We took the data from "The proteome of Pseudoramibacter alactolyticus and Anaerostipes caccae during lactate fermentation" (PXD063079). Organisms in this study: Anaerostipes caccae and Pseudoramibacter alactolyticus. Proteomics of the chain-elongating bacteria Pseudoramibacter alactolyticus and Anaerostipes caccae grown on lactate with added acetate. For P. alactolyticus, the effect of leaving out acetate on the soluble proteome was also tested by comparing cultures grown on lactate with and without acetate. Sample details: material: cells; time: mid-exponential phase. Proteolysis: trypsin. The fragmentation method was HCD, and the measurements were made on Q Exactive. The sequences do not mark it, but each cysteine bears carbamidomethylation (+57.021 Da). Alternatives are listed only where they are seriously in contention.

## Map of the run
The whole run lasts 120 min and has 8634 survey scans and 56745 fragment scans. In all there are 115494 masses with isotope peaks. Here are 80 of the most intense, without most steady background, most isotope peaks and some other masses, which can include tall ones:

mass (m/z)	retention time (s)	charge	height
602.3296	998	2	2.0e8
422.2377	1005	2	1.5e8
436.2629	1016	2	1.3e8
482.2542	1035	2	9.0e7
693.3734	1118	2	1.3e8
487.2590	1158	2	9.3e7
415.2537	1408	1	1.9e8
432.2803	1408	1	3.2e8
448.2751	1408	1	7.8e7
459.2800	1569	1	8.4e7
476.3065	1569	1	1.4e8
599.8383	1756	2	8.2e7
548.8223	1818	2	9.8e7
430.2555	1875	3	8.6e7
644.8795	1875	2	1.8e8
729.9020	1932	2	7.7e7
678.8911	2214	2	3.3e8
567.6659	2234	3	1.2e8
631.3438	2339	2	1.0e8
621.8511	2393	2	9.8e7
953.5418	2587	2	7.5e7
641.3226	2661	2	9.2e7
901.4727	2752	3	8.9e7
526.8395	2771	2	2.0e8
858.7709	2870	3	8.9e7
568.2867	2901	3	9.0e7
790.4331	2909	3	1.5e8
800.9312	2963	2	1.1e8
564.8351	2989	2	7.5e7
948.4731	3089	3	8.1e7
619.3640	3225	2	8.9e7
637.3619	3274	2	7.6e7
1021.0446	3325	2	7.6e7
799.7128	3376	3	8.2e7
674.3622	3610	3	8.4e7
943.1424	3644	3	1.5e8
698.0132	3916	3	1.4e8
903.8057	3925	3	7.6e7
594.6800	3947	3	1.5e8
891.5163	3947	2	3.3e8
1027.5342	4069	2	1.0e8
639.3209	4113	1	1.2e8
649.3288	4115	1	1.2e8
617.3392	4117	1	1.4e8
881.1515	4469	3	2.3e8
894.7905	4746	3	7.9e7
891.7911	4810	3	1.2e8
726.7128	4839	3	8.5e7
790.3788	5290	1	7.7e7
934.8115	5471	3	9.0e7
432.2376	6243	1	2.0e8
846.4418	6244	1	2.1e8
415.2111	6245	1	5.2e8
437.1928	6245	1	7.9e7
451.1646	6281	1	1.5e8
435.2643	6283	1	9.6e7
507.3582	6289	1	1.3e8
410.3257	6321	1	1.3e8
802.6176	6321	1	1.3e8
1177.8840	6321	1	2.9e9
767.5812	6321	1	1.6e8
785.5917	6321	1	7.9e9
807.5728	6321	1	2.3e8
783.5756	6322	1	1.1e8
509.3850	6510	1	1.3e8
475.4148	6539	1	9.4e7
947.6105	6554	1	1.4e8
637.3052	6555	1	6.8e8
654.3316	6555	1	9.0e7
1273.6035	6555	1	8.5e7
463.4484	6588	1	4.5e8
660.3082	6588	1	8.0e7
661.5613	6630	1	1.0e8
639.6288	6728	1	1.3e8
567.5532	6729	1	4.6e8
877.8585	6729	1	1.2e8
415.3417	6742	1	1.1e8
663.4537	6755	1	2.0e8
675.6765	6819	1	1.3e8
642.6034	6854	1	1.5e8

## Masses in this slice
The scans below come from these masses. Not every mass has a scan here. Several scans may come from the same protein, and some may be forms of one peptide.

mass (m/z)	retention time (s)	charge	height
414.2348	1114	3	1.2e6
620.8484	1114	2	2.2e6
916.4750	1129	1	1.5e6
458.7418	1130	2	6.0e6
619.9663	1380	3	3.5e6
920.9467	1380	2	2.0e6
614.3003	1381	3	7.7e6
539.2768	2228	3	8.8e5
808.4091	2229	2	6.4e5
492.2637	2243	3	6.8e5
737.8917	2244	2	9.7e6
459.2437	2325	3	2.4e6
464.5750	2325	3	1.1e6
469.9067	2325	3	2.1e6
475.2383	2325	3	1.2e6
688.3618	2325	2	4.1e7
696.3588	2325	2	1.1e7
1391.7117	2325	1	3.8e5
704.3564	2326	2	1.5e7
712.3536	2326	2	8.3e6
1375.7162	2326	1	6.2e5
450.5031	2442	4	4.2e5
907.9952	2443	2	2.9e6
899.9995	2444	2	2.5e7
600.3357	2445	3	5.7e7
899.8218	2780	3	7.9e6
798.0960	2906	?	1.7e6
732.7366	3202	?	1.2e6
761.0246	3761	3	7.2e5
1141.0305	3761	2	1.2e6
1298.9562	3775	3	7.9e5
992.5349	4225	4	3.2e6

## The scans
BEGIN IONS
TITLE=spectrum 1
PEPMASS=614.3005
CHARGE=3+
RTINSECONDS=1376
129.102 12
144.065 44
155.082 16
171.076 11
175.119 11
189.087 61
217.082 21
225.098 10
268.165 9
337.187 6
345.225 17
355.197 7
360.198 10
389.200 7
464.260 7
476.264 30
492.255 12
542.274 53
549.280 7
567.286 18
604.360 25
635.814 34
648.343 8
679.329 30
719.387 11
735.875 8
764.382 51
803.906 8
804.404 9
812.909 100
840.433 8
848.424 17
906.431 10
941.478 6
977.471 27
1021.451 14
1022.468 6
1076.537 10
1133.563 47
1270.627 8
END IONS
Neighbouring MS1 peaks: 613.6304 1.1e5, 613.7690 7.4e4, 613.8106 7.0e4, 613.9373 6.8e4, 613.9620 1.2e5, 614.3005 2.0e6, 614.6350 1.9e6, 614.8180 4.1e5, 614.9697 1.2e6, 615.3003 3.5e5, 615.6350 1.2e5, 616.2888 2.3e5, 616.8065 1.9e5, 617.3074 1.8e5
Peak annotations: 175.119 [y(1)] | 345.225 [y(3)] | 476.264 [y(4)] | 604.360 [y(5)] | 719.387 [y(6)] | 360.198 [y(6)^2] | 848.424 [y(7)] | 977.471 [y(8)] | 1076.537 [y(9)] | 1133.563 [y(10)] | 567.286 [y(10)^2] | 1270.627 [y(11)] | 635.814 [y(11)^2] | 679.329 [y(12)^2] | 735.875 [y(13)^2] | 764.382 [y(14)^2] | 812.909 [y(15)^2] | 542.274 [y(15)^3] | 217.082 [b(2)] | 803.906 [y(15)-H2O^2] | 804.404 [y(15)-NH3^2] | 189.087 [a(2)] | 155.082 [internal PG] | 225.098 [internal SH] | 268.165 [internal PGL] | 355.197 [internal PGLS] | 492.255 [internal PGLSH] | 549.280 [internal PGLSHG]
Leading candidate: DTPGLSHGVEEDKMGIR
How sure: 99%

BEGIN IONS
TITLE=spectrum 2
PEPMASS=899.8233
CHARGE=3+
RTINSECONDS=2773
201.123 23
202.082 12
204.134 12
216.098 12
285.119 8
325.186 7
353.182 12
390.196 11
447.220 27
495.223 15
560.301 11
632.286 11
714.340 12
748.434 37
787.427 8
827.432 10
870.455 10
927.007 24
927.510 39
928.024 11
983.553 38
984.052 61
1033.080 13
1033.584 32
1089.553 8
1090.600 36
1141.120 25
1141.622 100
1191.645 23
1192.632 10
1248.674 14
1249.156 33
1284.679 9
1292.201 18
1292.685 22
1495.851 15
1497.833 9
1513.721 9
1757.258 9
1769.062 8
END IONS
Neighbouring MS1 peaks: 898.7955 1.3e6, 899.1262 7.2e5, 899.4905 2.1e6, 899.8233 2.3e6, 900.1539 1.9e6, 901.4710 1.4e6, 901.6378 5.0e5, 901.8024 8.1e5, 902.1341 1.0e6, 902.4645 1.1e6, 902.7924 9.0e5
Peak annotations: 204.134 [y(2)] | 390.196 [y(4)] | 447.220 [y(5)] | 560.301 [y(6)] | 787.427 [y(8)] | 1141.622 [y(11)] | 1495.851 [y(14)] | 748.434 [y(14)^2] | 870.455 [y(16)^2] | 927.007 [y(17)^2] | 983.553 [y(18)^2] | 1033.080 [y(19)^2] | 1090.600 [y(20)^2] | 1141.120 [y(21)^2] | 1191.645 [y(22)^2] | 1248.674 [y(23)^2] | 1292.201 [y(24)^2] | 201.123 [b(2)] | 632.286 [b(6)] | 714.340 [b(7)-NH3] | 202.082 [internal SN] | 216.098 [internal NT] | 927.510 [y(17)^2 isotope] | 984.052 [y(18)^2 isotope] | 1033.584 [y(19)^2 isotope]
Leading candidate: LSNTTDVILEDVRVPKENLLGGEGK isolated at M+1
How sure: 98%

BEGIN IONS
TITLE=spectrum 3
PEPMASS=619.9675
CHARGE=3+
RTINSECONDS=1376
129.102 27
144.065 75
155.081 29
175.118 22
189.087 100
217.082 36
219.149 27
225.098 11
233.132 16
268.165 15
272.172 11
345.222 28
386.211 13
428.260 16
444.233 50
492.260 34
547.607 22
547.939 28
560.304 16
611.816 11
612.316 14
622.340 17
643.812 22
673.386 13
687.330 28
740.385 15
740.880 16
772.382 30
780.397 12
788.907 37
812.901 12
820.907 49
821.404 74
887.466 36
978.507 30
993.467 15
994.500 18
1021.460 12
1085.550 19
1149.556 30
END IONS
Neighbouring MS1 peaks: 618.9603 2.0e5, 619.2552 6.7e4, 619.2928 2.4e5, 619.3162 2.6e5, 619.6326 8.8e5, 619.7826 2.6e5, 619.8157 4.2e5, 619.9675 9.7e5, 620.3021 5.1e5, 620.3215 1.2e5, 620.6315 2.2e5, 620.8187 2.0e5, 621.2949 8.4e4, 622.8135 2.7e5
Peak annotations: 175.118 [y(1)] | 345.222 [y(3)] | 492.260 [y(4)] | 1149.556 [y(10)] | 643.812 [y(11)^2] | 687.330 [y(12)^2] | 772.382 [y(14)^2] | 820.907 [y(15)^2] | 547.607 [y(15)^3] | 217.082 [b(2)] | 993.467 [b(10)] | 428.260 [y(4)-CH4SO] | 611.816 [y(11)-CH4SO^2] | 740.385 [y(14)-CH4SO^2] | 788.907 [y(15)-CH4SO^2] | 189.087 [a(2)] | 268.165 [internal PGL] | 547.939 [y(15)^3 isotope] | 612.316 [y(11)-CH4SO^2 isotope] | 740.880 [y(14)-CH4SO^2 isotope] | 821.404 [y(15)^2 isotope]
Leading candidate: DTPGLSHGVEEDKM[+15.9949]GIR isolated at M+1
How sure: 99%

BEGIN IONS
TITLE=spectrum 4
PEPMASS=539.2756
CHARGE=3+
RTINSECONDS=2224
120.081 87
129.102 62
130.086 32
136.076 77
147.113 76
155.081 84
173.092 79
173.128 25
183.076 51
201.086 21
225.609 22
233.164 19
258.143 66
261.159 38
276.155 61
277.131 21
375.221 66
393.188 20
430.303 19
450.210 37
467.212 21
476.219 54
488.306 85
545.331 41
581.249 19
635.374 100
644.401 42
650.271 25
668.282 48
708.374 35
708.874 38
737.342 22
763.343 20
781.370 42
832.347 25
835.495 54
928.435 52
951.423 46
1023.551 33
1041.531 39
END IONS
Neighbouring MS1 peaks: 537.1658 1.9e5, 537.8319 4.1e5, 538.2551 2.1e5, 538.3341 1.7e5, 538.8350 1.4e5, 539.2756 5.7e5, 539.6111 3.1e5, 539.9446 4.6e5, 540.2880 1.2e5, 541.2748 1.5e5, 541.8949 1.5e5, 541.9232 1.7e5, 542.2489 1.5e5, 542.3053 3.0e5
Peak annotations: 147.113 [y(1)] | 276.155 [y(2)] | 375.221 [y(3)] | 488.306 [y(4)] | 635.374 [y(5)] | 835.495 [y(7)] | 1023.551 [y(9)] | 708.374 [y(13)^2] | 201.086 [b(2)] | 129.102 [y(1)-H2O] | 130.086 [y(1)-NH3] | 258.143 [y(2)-H2O] | 183.076 [b(2)-H2O] | 173.092 [a(2)] | 155.081 [internal PG] | 233.164 [internal IF-CO] | 261.159 [internal IF] | 393.188 [internal PGTH] | 450.210 [internal PGTHG] | 581.249 [internal PGTHGM] | 120.081 [imm. F] | 708.874 [y(13)^2 isotope]
Leading candidate: EAPGTHGMSIFLVEK
How sure: 99%

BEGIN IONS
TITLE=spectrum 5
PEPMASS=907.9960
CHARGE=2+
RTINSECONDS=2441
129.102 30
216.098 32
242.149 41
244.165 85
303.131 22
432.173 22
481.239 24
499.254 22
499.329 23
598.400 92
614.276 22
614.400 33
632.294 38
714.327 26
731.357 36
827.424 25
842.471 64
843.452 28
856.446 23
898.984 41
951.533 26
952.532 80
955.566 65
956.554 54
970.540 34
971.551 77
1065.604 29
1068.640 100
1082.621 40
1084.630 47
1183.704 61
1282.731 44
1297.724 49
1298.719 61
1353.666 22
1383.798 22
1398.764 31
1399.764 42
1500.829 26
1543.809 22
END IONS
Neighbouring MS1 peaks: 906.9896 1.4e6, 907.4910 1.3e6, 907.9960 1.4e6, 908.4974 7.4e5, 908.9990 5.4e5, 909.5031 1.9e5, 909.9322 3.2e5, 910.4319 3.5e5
Peak annotations: none made
Leading candidate: unassigned

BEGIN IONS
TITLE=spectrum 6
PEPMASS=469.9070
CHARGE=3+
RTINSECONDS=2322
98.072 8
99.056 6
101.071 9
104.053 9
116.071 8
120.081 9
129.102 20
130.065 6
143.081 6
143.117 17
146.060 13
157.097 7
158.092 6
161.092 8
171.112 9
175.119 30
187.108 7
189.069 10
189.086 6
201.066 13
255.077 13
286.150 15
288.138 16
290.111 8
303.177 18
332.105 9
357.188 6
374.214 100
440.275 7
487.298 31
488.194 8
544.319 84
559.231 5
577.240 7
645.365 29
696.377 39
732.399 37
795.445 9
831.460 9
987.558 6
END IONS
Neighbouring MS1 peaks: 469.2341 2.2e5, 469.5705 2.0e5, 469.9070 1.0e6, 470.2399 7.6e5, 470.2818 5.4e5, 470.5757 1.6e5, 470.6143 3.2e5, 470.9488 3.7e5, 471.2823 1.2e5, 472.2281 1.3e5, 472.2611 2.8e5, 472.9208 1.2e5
Peak annotations: 175.119 [y(1)] | 303.177 [y(2)] | 374.214 [y(3)] | 487.298 [y(4)] | 544.319 [y(5)] | 645.365 [y(6)] | 732.399 [y(7)] | 831.460 [y(8)] | 987.558 [y(10)] | 290.111 [b(2)] | 577.240 [b(5)] | 158.092 [y(1)-NH3] | 286.150 [y(2)-NH3] | 357.188 [y(3)-NH3] | 559.231 [b(5)-H2O] | 129.102 [internal GV-CO] | 143.117 [internal GL-CO] | 157.097 [internal GV] | 161.092 [internal ST-CO] | 171.112 [internal GL] | 187.108 [internal VS] | 189.069 [internal MG] | 189.086 [internal ST] | 288.138 [internal MGV] | 101.071 [imm. Q] | 104.053 [imm. M]
Leading candidate: AW[+31.9898]MGVVSTGLAQR
How sure: 85%
Also possible: anything else (confidence 15%)

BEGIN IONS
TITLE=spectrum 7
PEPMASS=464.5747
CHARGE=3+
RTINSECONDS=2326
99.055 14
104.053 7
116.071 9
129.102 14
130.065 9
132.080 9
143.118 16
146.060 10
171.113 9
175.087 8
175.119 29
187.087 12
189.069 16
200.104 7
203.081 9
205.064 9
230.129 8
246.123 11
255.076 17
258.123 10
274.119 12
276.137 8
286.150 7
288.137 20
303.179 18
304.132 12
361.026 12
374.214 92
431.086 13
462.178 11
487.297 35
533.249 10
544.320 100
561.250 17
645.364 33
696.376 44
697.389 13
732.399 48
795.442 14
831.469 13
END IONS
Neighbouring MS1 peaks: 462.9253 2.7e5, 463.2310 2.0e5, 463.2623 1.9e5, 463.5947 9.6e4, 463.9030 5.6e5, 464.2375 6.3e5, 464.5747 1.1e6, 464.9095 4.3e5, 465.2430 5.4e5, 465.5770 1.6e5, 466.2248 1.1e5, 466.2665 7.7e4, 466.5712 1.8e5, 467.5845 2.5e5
Relative to scan 6, this peptide measures about 16.00 Da lighter. Shared peaks include that scan's y(1), y(2), y(3), y(4), y(5), y(6), y(7) and y(8). Moved by the same mass: that scan's b(5) to 561.250.
Peak annotations: 175.119 [y(1)] | 303.179 [y(2)] | 374.214 [y(3)] | 487.297 [y(4)] | 544.320 [y(5)] | 645.364 [y(6)] | 732.399 [y(7)] | 831.469 [y(8)] | 258.123 [b(2)] | 462.178 [b(4)] | 561.250 [b(5)] | 286.150 [y(2)-NH3] | 230.129 [a(2)] | 143.118 [internal GL-CO] | 171.113 [internal GL] | 200.104 [internal AQ] | 205.064 [internal M[+15.9949]G] | 304.132 [internal M[+15.9949]GV] | 104.053 [imm. M]
Leading candidate: AWM[+15.9949]GVVSTGLAQR
How sure: 98%

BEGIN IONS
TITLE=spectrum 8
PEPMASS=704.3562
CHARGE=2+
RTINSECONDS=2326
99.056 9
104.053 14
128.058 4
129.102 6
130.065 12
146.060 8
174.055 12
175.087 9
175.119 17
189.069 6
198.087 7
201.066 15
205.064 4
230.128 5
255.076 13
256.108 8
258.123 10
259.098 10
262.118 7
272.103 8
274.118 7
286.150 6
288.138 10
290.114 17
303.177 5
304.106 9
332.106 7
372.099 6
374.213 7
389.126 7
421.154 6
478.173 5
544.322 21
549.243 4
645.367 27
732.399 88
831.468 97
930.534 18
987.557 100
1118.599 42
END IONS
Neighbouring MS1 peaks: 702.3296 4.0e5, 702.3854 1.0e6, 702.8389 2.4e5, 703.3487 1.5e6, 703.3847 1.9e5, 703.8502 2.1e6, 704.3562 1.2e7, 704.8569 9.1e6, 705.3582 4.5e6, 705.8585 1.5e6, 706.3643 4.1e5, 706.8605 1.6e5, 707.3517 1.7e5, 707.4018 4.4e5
Same neutral mass as scan 6, at another charge and at about the same time. Shared peaks include that scan's y(1), y(2), y(3), y(5), y(6), y(7), y(8) and y(10).
Peak annotations: 175.119 [y(1)] | 303.177 [y(2)] | 374.213 [y(3)] | 544.322 [y(5)] | 645.367 [y(6)] | 732.399 [y(7)] | 831.468 [y(8)] | 930.534 [y(9)] | 987.557 [y(10)] | 1118.599 [y(11)] | 290.114 [b(2)] | 421.154 [b(3)] | 478.173 [b(4)] | 286.150 [y(2)-NH3] | 272.103 [b(2)-H2O] | 262.118 [a(2)] | 189.069 [internal MG] | 288.138 [internal MGV] | 104.053 [imm. M]
Leading candidate: AW[+31.9898]MGVVSTGLAQR
How sure: 90%

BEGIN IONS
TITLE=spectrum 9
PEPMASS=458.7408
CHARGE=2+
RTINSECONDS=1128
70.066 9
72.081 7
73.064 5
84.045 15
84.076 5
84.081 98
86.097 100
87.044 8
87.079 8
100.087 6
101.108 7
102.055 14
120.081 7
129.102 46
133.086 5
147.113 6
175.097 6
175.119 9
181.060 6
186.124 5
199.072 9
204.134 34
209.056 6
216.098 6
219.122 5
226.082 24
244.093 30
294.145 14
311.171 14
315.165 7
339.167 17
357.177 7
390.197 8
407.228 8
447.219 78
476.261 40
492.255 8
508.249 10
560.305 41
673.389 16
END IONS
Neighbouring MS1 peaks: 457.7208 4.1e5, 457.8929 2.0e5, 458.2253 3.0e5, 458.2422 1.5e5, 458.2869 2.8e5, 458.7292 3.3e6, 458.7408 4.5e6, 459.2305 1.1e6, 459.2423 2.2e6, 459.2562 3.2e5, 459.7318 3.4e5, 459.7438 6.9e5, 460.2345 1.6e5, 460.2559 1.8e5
Peak annotations: 147.113 [y(1)] | 204.134 [y(2)] | 390.197 [y(4)] | 447.219 [y(5)] | 560.305 [y(6)] | 673.389 [y(7)] | 244.093 [b(2)] | 357.177 [b(3)] | 129.102 [y(1)-H2O] | 186.124 [y(2)-H2O] | 315.165 [y(3)-H2O] | 226.082 [b(2)-H2O] | 339.167 [b(3)-H2O] | 102.055 [a(1)] | 216.098 [a(2)] | 84.045 [imm. E-H2O] | 84.081 [imm. K-NH3] | 86.097 [imm. L/I] | 101.108 [imm. K]
Leading candidate: ENLLGGEGK
How sure: 99%

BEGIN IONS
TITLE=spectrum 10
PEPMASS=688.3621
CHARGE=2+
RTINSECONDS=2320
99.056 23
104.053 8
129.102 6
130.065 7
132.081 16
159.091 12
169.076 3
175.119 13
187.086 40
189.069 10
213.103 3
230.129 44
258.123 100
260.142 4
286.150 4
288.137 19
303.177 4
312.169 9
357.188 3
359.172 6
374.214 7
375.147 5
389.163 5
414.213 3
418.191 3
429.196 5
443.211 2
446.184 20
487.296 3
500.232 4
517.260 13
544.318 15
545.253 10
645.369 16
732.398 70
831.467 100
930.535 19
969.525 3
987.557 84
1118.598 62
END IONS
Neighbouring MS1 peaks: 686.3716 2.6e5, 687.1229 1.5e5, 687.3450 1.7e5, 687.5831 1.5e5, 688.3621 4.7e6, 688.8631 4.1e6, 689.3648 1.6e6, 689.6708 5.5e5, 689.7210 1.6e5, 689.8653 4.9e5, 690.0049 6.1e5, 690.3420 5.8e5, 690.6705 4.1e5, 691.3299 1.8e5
Compared with scan 7, this peptide measures about 15.99 Da lighter. Recurring here: scan 7's y(1), y(2), y(3), y(4), y(5), y(6), y(7) and y(8). Moved by the same mass: that scan's b(4) to 446.184, b(5) to 545.253.
Peak annotations: 175.119 [y(1)] | 303.177 [y(2)] | 374.214 [y(3)] | 487.296 [y(4)] | 544.318 [y(5)] | 645.369 [y(6)] | 732.398 [y(7)] | 831.467 [y(8)] | 930.535 [y(9)] | 987.557 [y(10)] | 1118.598 [y(11)] | 258.123 [b(2)] | 389.163 [b(3)] | 446.184 [b(4)] | 545.253 [b(5)] | 286.150 [y(2)-NH3] | 357.188 [y(3)-NH3] | 230.129 [a(2)] | 418.191 [a(4)] | 517.260 [a(5)] | 189.069 [internal MG] | 288.137 [internal MGV] | 375.147 [internal WMG] | 104.053 [imm. M] | 159.091 [imm. W]
Leading candidate: AWMGVVSTGLAQR
How sure: 99%

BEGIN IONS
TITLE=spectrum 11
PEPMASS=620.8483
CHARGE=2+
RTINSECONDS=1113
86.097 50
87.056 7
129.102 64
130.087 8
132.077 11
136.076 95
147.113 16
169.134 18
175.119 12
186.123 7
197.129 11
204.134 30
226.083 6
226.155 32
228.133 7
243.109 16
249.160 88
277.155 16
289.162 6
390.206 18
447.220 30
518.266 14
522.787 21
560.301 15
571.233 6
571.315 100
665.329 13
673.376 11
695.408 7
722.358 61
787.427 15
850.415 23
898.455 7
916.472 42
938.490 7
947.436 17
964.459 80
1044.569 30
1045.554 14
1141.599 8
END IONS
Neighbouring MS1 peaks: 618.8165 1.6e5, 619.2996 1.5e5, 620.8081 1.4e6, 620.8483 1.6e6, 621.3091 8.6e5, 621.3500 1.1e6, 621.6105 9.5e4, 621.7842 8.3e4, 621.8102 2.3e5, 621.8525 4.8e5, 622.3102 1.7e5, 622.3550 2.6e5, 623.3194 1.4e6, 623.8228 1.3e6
Against scan 9, this peptide measures about 324.22 Da heavier. Shared peaks include that scan's y(1), y(2), y(5) and y(6).
Peak annotations: 147.113 [y(1)] | 204.134 [y(2)] | 447.220 [y(5)] | 560.301 [y(6)] | 787.427 [y(8)] | 916.472 [y(9)] | 1044.569 [y(10)] | 522.787 [y(10)^2] | 571.315 [y(11)^2] | 197.129 [b(2)] | 129.102 [y(1)-H2O] | 130.087 [y(1)-NH3] | 186.123 [y(2)-H2O] | 898.455 [y(9)-H2O] | 169.134 [a(2)] | 226.155 [internal PK] | 228.133 [internal NL] | 695.408 [internal PKENLL] | 86.097 [imm. L/I] | 87.056 [imm. N]
Leading candidate: VPKENLLGGEGK
How sure: 99%
Apparently also in the isolation window: YINQGFQTNR, 2+, precursor 620.81. Ions: 175.119 [y(1)] | 277.155 [b(2)] | 289.162 [y(2)] | 518.266 [y(4)] | 722.358 [y(6)] | 850.415 [y(7)] | 964.459 [y(8)]

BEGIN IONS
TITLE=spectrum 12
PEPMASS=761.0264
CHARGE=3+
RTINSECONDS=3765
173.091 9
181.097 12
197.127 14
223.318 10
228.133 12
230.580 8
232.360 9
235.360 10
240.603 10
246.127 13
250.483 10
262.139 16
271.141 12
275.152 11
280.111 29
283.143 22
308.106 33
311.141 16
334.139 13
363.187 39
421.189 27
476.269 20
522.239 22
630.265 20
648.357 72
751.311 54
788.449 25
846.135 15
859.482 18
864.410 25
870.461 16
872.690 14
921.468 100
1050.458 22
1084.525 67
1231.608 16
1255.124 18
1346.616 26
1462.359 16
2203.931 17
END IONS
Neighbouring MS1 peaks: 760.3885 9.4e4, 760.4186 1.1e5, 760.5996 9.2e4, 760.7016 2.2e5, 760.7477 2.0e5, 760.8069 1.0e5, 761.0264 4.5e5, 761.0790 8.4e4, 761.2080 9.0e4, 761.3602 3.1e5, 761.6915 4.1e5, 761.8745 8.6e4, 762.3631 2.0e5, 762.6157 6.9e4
Peak annotations: 262.139 [y(2)] | 363.187 [y(3)] | 476.269 [y(4)] | 648.357 [y(6)] | 921.468 [y(8)] | 1084.525 [y(9)] | 1231.608 [y(10)] | 1346.616 [y(11)] | 308.106 [b(2)] | 421.189 [b(3)] | 522.239 [b(4)] | 751.311 [b(7)] | 1050.458 [b(10)] | 173.091 [y(3)-H2O^2] | 280.111 [a(2)] | 228.133 [internal GGI] | 283.143 [internal FY-CO] | 311.141 [internal FY] | 334.139 [internal ADF]
Leading candidate: CFITN[+0.9840]GGIADFYCITALTDK
How sure: 90%

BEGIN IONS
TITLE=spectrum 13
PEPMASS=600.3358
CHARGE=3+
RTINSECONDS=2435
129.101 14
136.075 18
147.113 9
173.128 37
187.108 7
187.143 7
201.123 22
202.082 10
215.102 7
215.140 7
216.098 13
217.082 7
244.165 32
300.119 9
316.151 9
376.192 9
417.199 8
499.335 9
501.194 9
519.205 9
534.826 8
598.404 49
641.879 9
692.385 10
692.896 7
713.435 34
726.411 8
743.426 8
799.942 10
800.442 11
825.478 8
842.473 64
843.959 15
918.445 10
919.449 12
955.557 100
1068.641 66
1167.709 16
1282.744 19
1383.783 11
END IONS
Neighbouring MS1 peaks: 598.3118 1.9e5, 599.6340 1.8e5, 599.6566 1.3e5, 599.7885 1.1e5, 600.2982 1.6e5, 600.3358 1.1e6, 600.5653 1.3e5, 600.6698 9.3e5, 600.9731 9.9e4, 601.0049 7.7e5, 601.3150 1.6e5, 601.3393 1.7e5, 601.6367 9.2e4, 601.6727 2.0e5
Peak annotations: 147.113 [y(1)] | 244.165 [y(2)] | 499.335 [y(4)] | 598.404 [y(5)] | 713.435 [y(6)] | 842.473 [y(7)] | 955.557 [y(8)] | 1068.641 [y(9)] | 534.826 [y(9)^2] | 1167.709 [y(10)] | 1282.744 [y(11)] | 1383.783 [y(12)] | 799.942 [y(14)^2] | 201.123 [b(2)] | 129.101 [y(1)-H2O] | 173.128 [a(2)] | 187.108 [internal DV-CO] | 202.082 [internal SN] | 215.102 [internal DV] | 216.098 [internal NT] | 217.082 [internal TD] | 316.151 [internal TDV] | 417.199 [internal TTDV] | 800.442 [y(14)^2 isotope]
Leading candidate: LSNTTDVILEDVRVPK
How sure: 99%

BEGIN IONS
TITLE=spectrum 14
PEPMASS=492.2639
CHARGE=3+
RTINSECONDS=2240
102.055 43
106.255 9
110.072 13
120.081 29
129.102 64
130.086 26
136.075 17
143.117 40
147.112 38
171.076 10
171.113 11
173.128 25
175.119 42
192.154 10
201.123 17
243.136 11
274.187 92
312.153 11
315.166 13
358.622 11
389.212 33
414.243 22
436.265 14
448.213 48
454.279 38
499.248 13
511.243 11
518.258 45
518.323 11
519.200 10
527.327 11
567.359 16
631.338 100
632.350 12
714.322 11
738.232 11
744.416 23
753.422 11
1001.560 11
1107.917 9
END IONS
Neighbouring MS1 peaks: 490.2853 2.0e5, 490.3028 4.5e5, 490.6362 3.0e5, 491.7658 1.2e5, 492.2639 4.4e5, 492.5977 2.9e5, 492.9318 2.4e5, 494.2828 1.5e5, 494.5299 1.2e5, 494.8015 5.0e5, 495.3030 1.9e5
Compared with scan 13, the neutral mass is about 324.22 Da lighter. The peaks in common include scan 13's b(2). Moved by the same mass: scan 13's y(4) to 175.119 (y(1) here), y(5) to 274.187 (y(2) here), y(6) to 389.212 (y(3) here), y(7) to 518.258 (y(4) here), y(8) to 631.338 (y(5) here).
Peak annotations: 175.119 [y(1)] | 274.187 [y(2)] | 389.212 [y(3)] | 518.258 [y(4)] | 631.338 [y(5)] | 744.416 [y(6)] | 201.123 [b(2)] | 315.166 [b(3)] | 499.248 [b(5)-H2O] | 714.322 [b(7)-NH3] | 173.128 [a(2)] | 243.136 [internal LE] | 102.055 [imm. E]
Leading candidate: LSNTTDVILEDVR
How sure: 99%

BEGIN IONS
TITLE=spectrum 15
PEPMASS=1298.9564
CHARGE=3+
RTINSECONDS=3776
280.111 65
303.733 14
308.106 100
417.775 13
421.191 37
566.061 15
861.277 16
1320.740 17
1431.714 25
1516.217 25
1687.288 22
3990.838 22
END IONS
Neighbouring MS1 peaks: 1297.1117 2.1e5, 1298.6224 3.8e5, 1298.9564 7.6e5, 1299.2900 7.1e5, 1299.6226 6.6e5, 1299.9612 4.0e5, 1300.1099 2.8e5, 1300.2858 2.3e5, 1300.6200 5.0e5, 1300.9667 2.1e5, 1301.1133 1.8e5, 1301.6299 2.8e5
Peak annotations: 1431.714 [y(13)] | 308.106 [b(2)] | 421.191 [b(3)] | 280.111 [a(2)]
Leading candidate: CFITN[+0.9840]GGIADFYCITALTDKEAPGTHGM[+15.9949]SIFLVEK isolated at M+1
How sure: 40%
Also possible: CFITNGGIADFYCITALTDKEAP[+15.9949]GTHGMSIFLVEK isolated at M+2 (confidence 10%); CFITNGGIADFYCITALTDKEAPGTHGM[+15.9949]SIFLVEK isolated at M+2 (confidence 5%); anything else (confidence 45%)

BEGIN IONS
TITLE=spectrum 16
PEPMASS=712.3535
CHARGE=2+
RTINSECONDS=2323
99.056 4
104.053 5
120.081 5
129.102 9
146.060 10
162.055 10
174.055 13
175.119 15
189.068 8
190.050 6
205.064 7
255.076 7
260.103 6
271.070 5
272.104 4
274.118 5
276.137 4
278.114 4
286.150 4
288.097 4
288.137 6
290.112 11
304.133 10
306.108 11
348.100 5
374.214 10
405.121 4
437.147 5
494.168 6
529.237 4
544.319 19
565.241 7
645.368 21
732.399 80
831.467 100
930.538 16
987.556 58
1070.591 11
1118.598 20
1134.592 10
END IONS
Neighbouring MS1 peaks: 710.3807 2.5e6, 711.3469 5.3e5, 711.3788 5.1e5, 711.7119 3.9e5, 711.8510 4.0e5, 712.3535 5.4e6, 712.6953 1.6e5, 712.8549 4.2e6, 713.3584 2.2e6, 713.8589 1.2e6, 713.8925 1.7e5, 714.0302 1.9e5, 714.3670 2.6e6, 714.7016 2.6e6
Compared with scan 6, the neutral mass is about 15.99 Da heavier. Recurring here: that scan's b(2), y(1), y(3), y(5), y(6), y(7), y(8) and y(10).
Peak annotations: 175.119 [y(1)] | 374.214 [y(3)] | 544.319 [y(5)] | 645.368 [y(6)] | 732.399 [y(7)] | 831.467 [y(8)] | 930.538 [y(9)] | 987.556 [y(10)] | 1134.592 [y(11)] | 290.112 [b(2)] | 437.147 [b(3)] | 494.168 [b(4)] | 286.150 [y(2)-NH3] | 1070.591 [y(11)-CH4SO] | 272.104 [b(2)-H2O] | 529.237 [b(5)-CH4SO] | 205.064 [internal M[+15.9949]G] | 304.133 [internal M[+15.9949]GV] | 104.053 [imm. M]
Leading candidate: AW[+31.9898]M[+15.9949]GVVSTGLAQR
How sure: 90%

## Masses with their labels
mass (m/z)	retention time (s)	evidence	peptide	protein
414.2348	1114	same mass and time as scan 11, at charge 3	VPKENLLGGEGK	Acyl-CoA dehydrogenase, C-terminal domain protein (E6MHP3)
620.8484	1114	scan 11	VPKENLLGGEGK	Acyl-CoA dehydrogenase, C-terminal domain protein (E6MHP3)
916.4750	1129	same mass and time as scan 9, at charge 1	ENLLGGEGK	Acyl-CoA dehydrogenase, C-terminal domain protein (E6MHP3)
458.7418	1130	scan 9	ENLLGGEGK	Acyl-CoA dehydrogenase, C-terminal domain protein (E6MHP3)
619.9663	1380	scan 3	DTPGLSHGVEEDKM[+15.9949]GIR isolated at M+1	Acyl-CoA dehydrogenase, C-terminal domain protein (E6MHP3)
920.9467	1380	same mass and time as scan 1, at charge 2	DTPGLSHGVEEDKMGIR	Acyl-CoA dehydrogenase, C-terminal domain protein (E6MHP3)
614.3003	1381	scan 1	DTPGLSHGVEEDKMGIR	Acyl-CoA dehydrogenase, C-terminal domain protein (E6MHP3)
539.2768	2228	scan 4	EAPGTHGMSIFLVEK	Acyl-CoA dehydrogenase, C-terminal domain protein (E6MHP3)
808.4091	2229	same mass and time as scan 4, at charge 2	EAPGTHGMSIFLVEK	Acyl-CoA dehydrogenase, C-terminal domain protein (E6MHP3)
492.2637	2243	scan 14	LSNTTDVILEDVR	Acyl-CoA dehydrogenase, C-terminal domain protein (E6MHP3)
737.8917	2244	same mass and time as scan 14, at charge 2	LSNTTDVILEDVR	Acyl-CoA dehydrogenase, C-terminal domain protein (E6MHP3)
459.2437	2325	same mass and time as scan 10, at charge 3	AWMGVVSTGLAQR	Acyl-CoA dehydrogenase, C-terminal domain protein (E6MHP3)
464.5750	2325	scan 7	AWM[+15.9949]GVVSTGLAQR	Acyl-CoA dehydrogenase, C-terminal domain protein (E6MHP3)
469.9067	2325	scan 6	AW[+31.9898]MGVVSTGLAQR	Acyl-CoA dehydrogenase, C-terminal domain protein (E6MHP3)
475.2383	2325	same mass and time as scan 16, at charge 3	AW[+31.9898]M[+15.9949]GVVSTGLAQR	Acyl-CoA dehydrogenase, C-terminal domain protein (E6MHP3)
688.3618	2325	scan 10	AWMGVVSTGLAQR	Acyl-CoA dehydrogenase, C-terminal domain protein (E6MHP3)
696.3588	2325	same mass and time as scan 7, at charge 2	AWM[+15.9949]GVVSTGLAQR	Acyl-CoA dehydrogenase, C-terminal domain protein (E6MHP3)
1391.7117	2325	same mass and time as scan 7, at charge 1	AWM[+15.9949]GVVSTGLAQR	Acyl-CoA dehydrogenase, C-terminal domain protein (E6MHP3)
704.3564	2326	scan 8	AW[+31.9898]MGVVSTGLAQR	Acyl-CoA dehydrogenase, C-terminal domain protein (E6MHP3)
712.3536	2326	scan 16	AW[+31.9898]M[+15.9949]GVVSTGLAQR	Acyl-CoA dehydrogenase, C-terminal domain protein (E6MHP3)
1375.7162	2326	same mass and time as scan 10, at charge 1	AWMGVVSTGLAQR	Acyl-CoA dehydrogenase, C-terminal domain protein (E6MHP3)
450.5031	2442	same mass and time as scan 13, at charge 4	LSNTTDVILEDVRVPK	Acyl-CoA dehydrogenase, C-terminal domain protein (E6MHP3)
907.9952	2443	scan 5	unlabelled	-
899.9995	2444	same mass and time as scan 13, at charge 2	LSNTTDVILEDVRVPK	Acyl-CoA dehydrogenase, C-terminal domain protein (E6MHP3)
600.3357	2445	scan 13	LSNTTDVILEDVRVPK	Acyl-CoA dehydrogenase, C-terminal domain protein (E6MHP3)
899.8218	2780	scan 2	LSNTTDVILEDVRVPKENLLGGEGK isolated at M+1	Acyl-CoA dehydrogenase, C-terminal domain protein (E6MHP3)
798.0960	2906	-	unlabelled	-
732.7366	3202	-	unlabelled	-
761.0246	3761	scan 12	CFITN[+0.9840]GGIADFYCITALTDK	Acyl-CoA dehydrogenase, C-terminal domain protein (E6MHP3)
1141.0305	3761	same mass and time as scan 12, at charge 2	CFITN[+0.9840]GGIADFYCITALTDK	Acyl-CoA dehydrogenase, C-terminal domain protein (E6MHP3)
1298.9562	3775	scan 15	CFITN[+0.9840]GGIADFYCITALTDKEAPGTHGM[+15.9949]SIFLVEK isolated at M+1 (only a guess)	Acyl-CoA dehydrogenase, C-terminal domain protein (E6MHP3), if the peptide is right
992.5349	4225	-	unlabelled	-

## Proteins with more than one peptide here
- Scans 1, 2, 3, 4, 6, 7, 8, 9, 10, 11, 12, 13, 14 and 16: 9 peptides of Acyl-CoA dehydrogenase, C-terminal domain protein (HMP0721_1528, E6MHP3). These scans cover residues 153-229 and 243-255 of its 380 residues. Scan 15 may belong here too.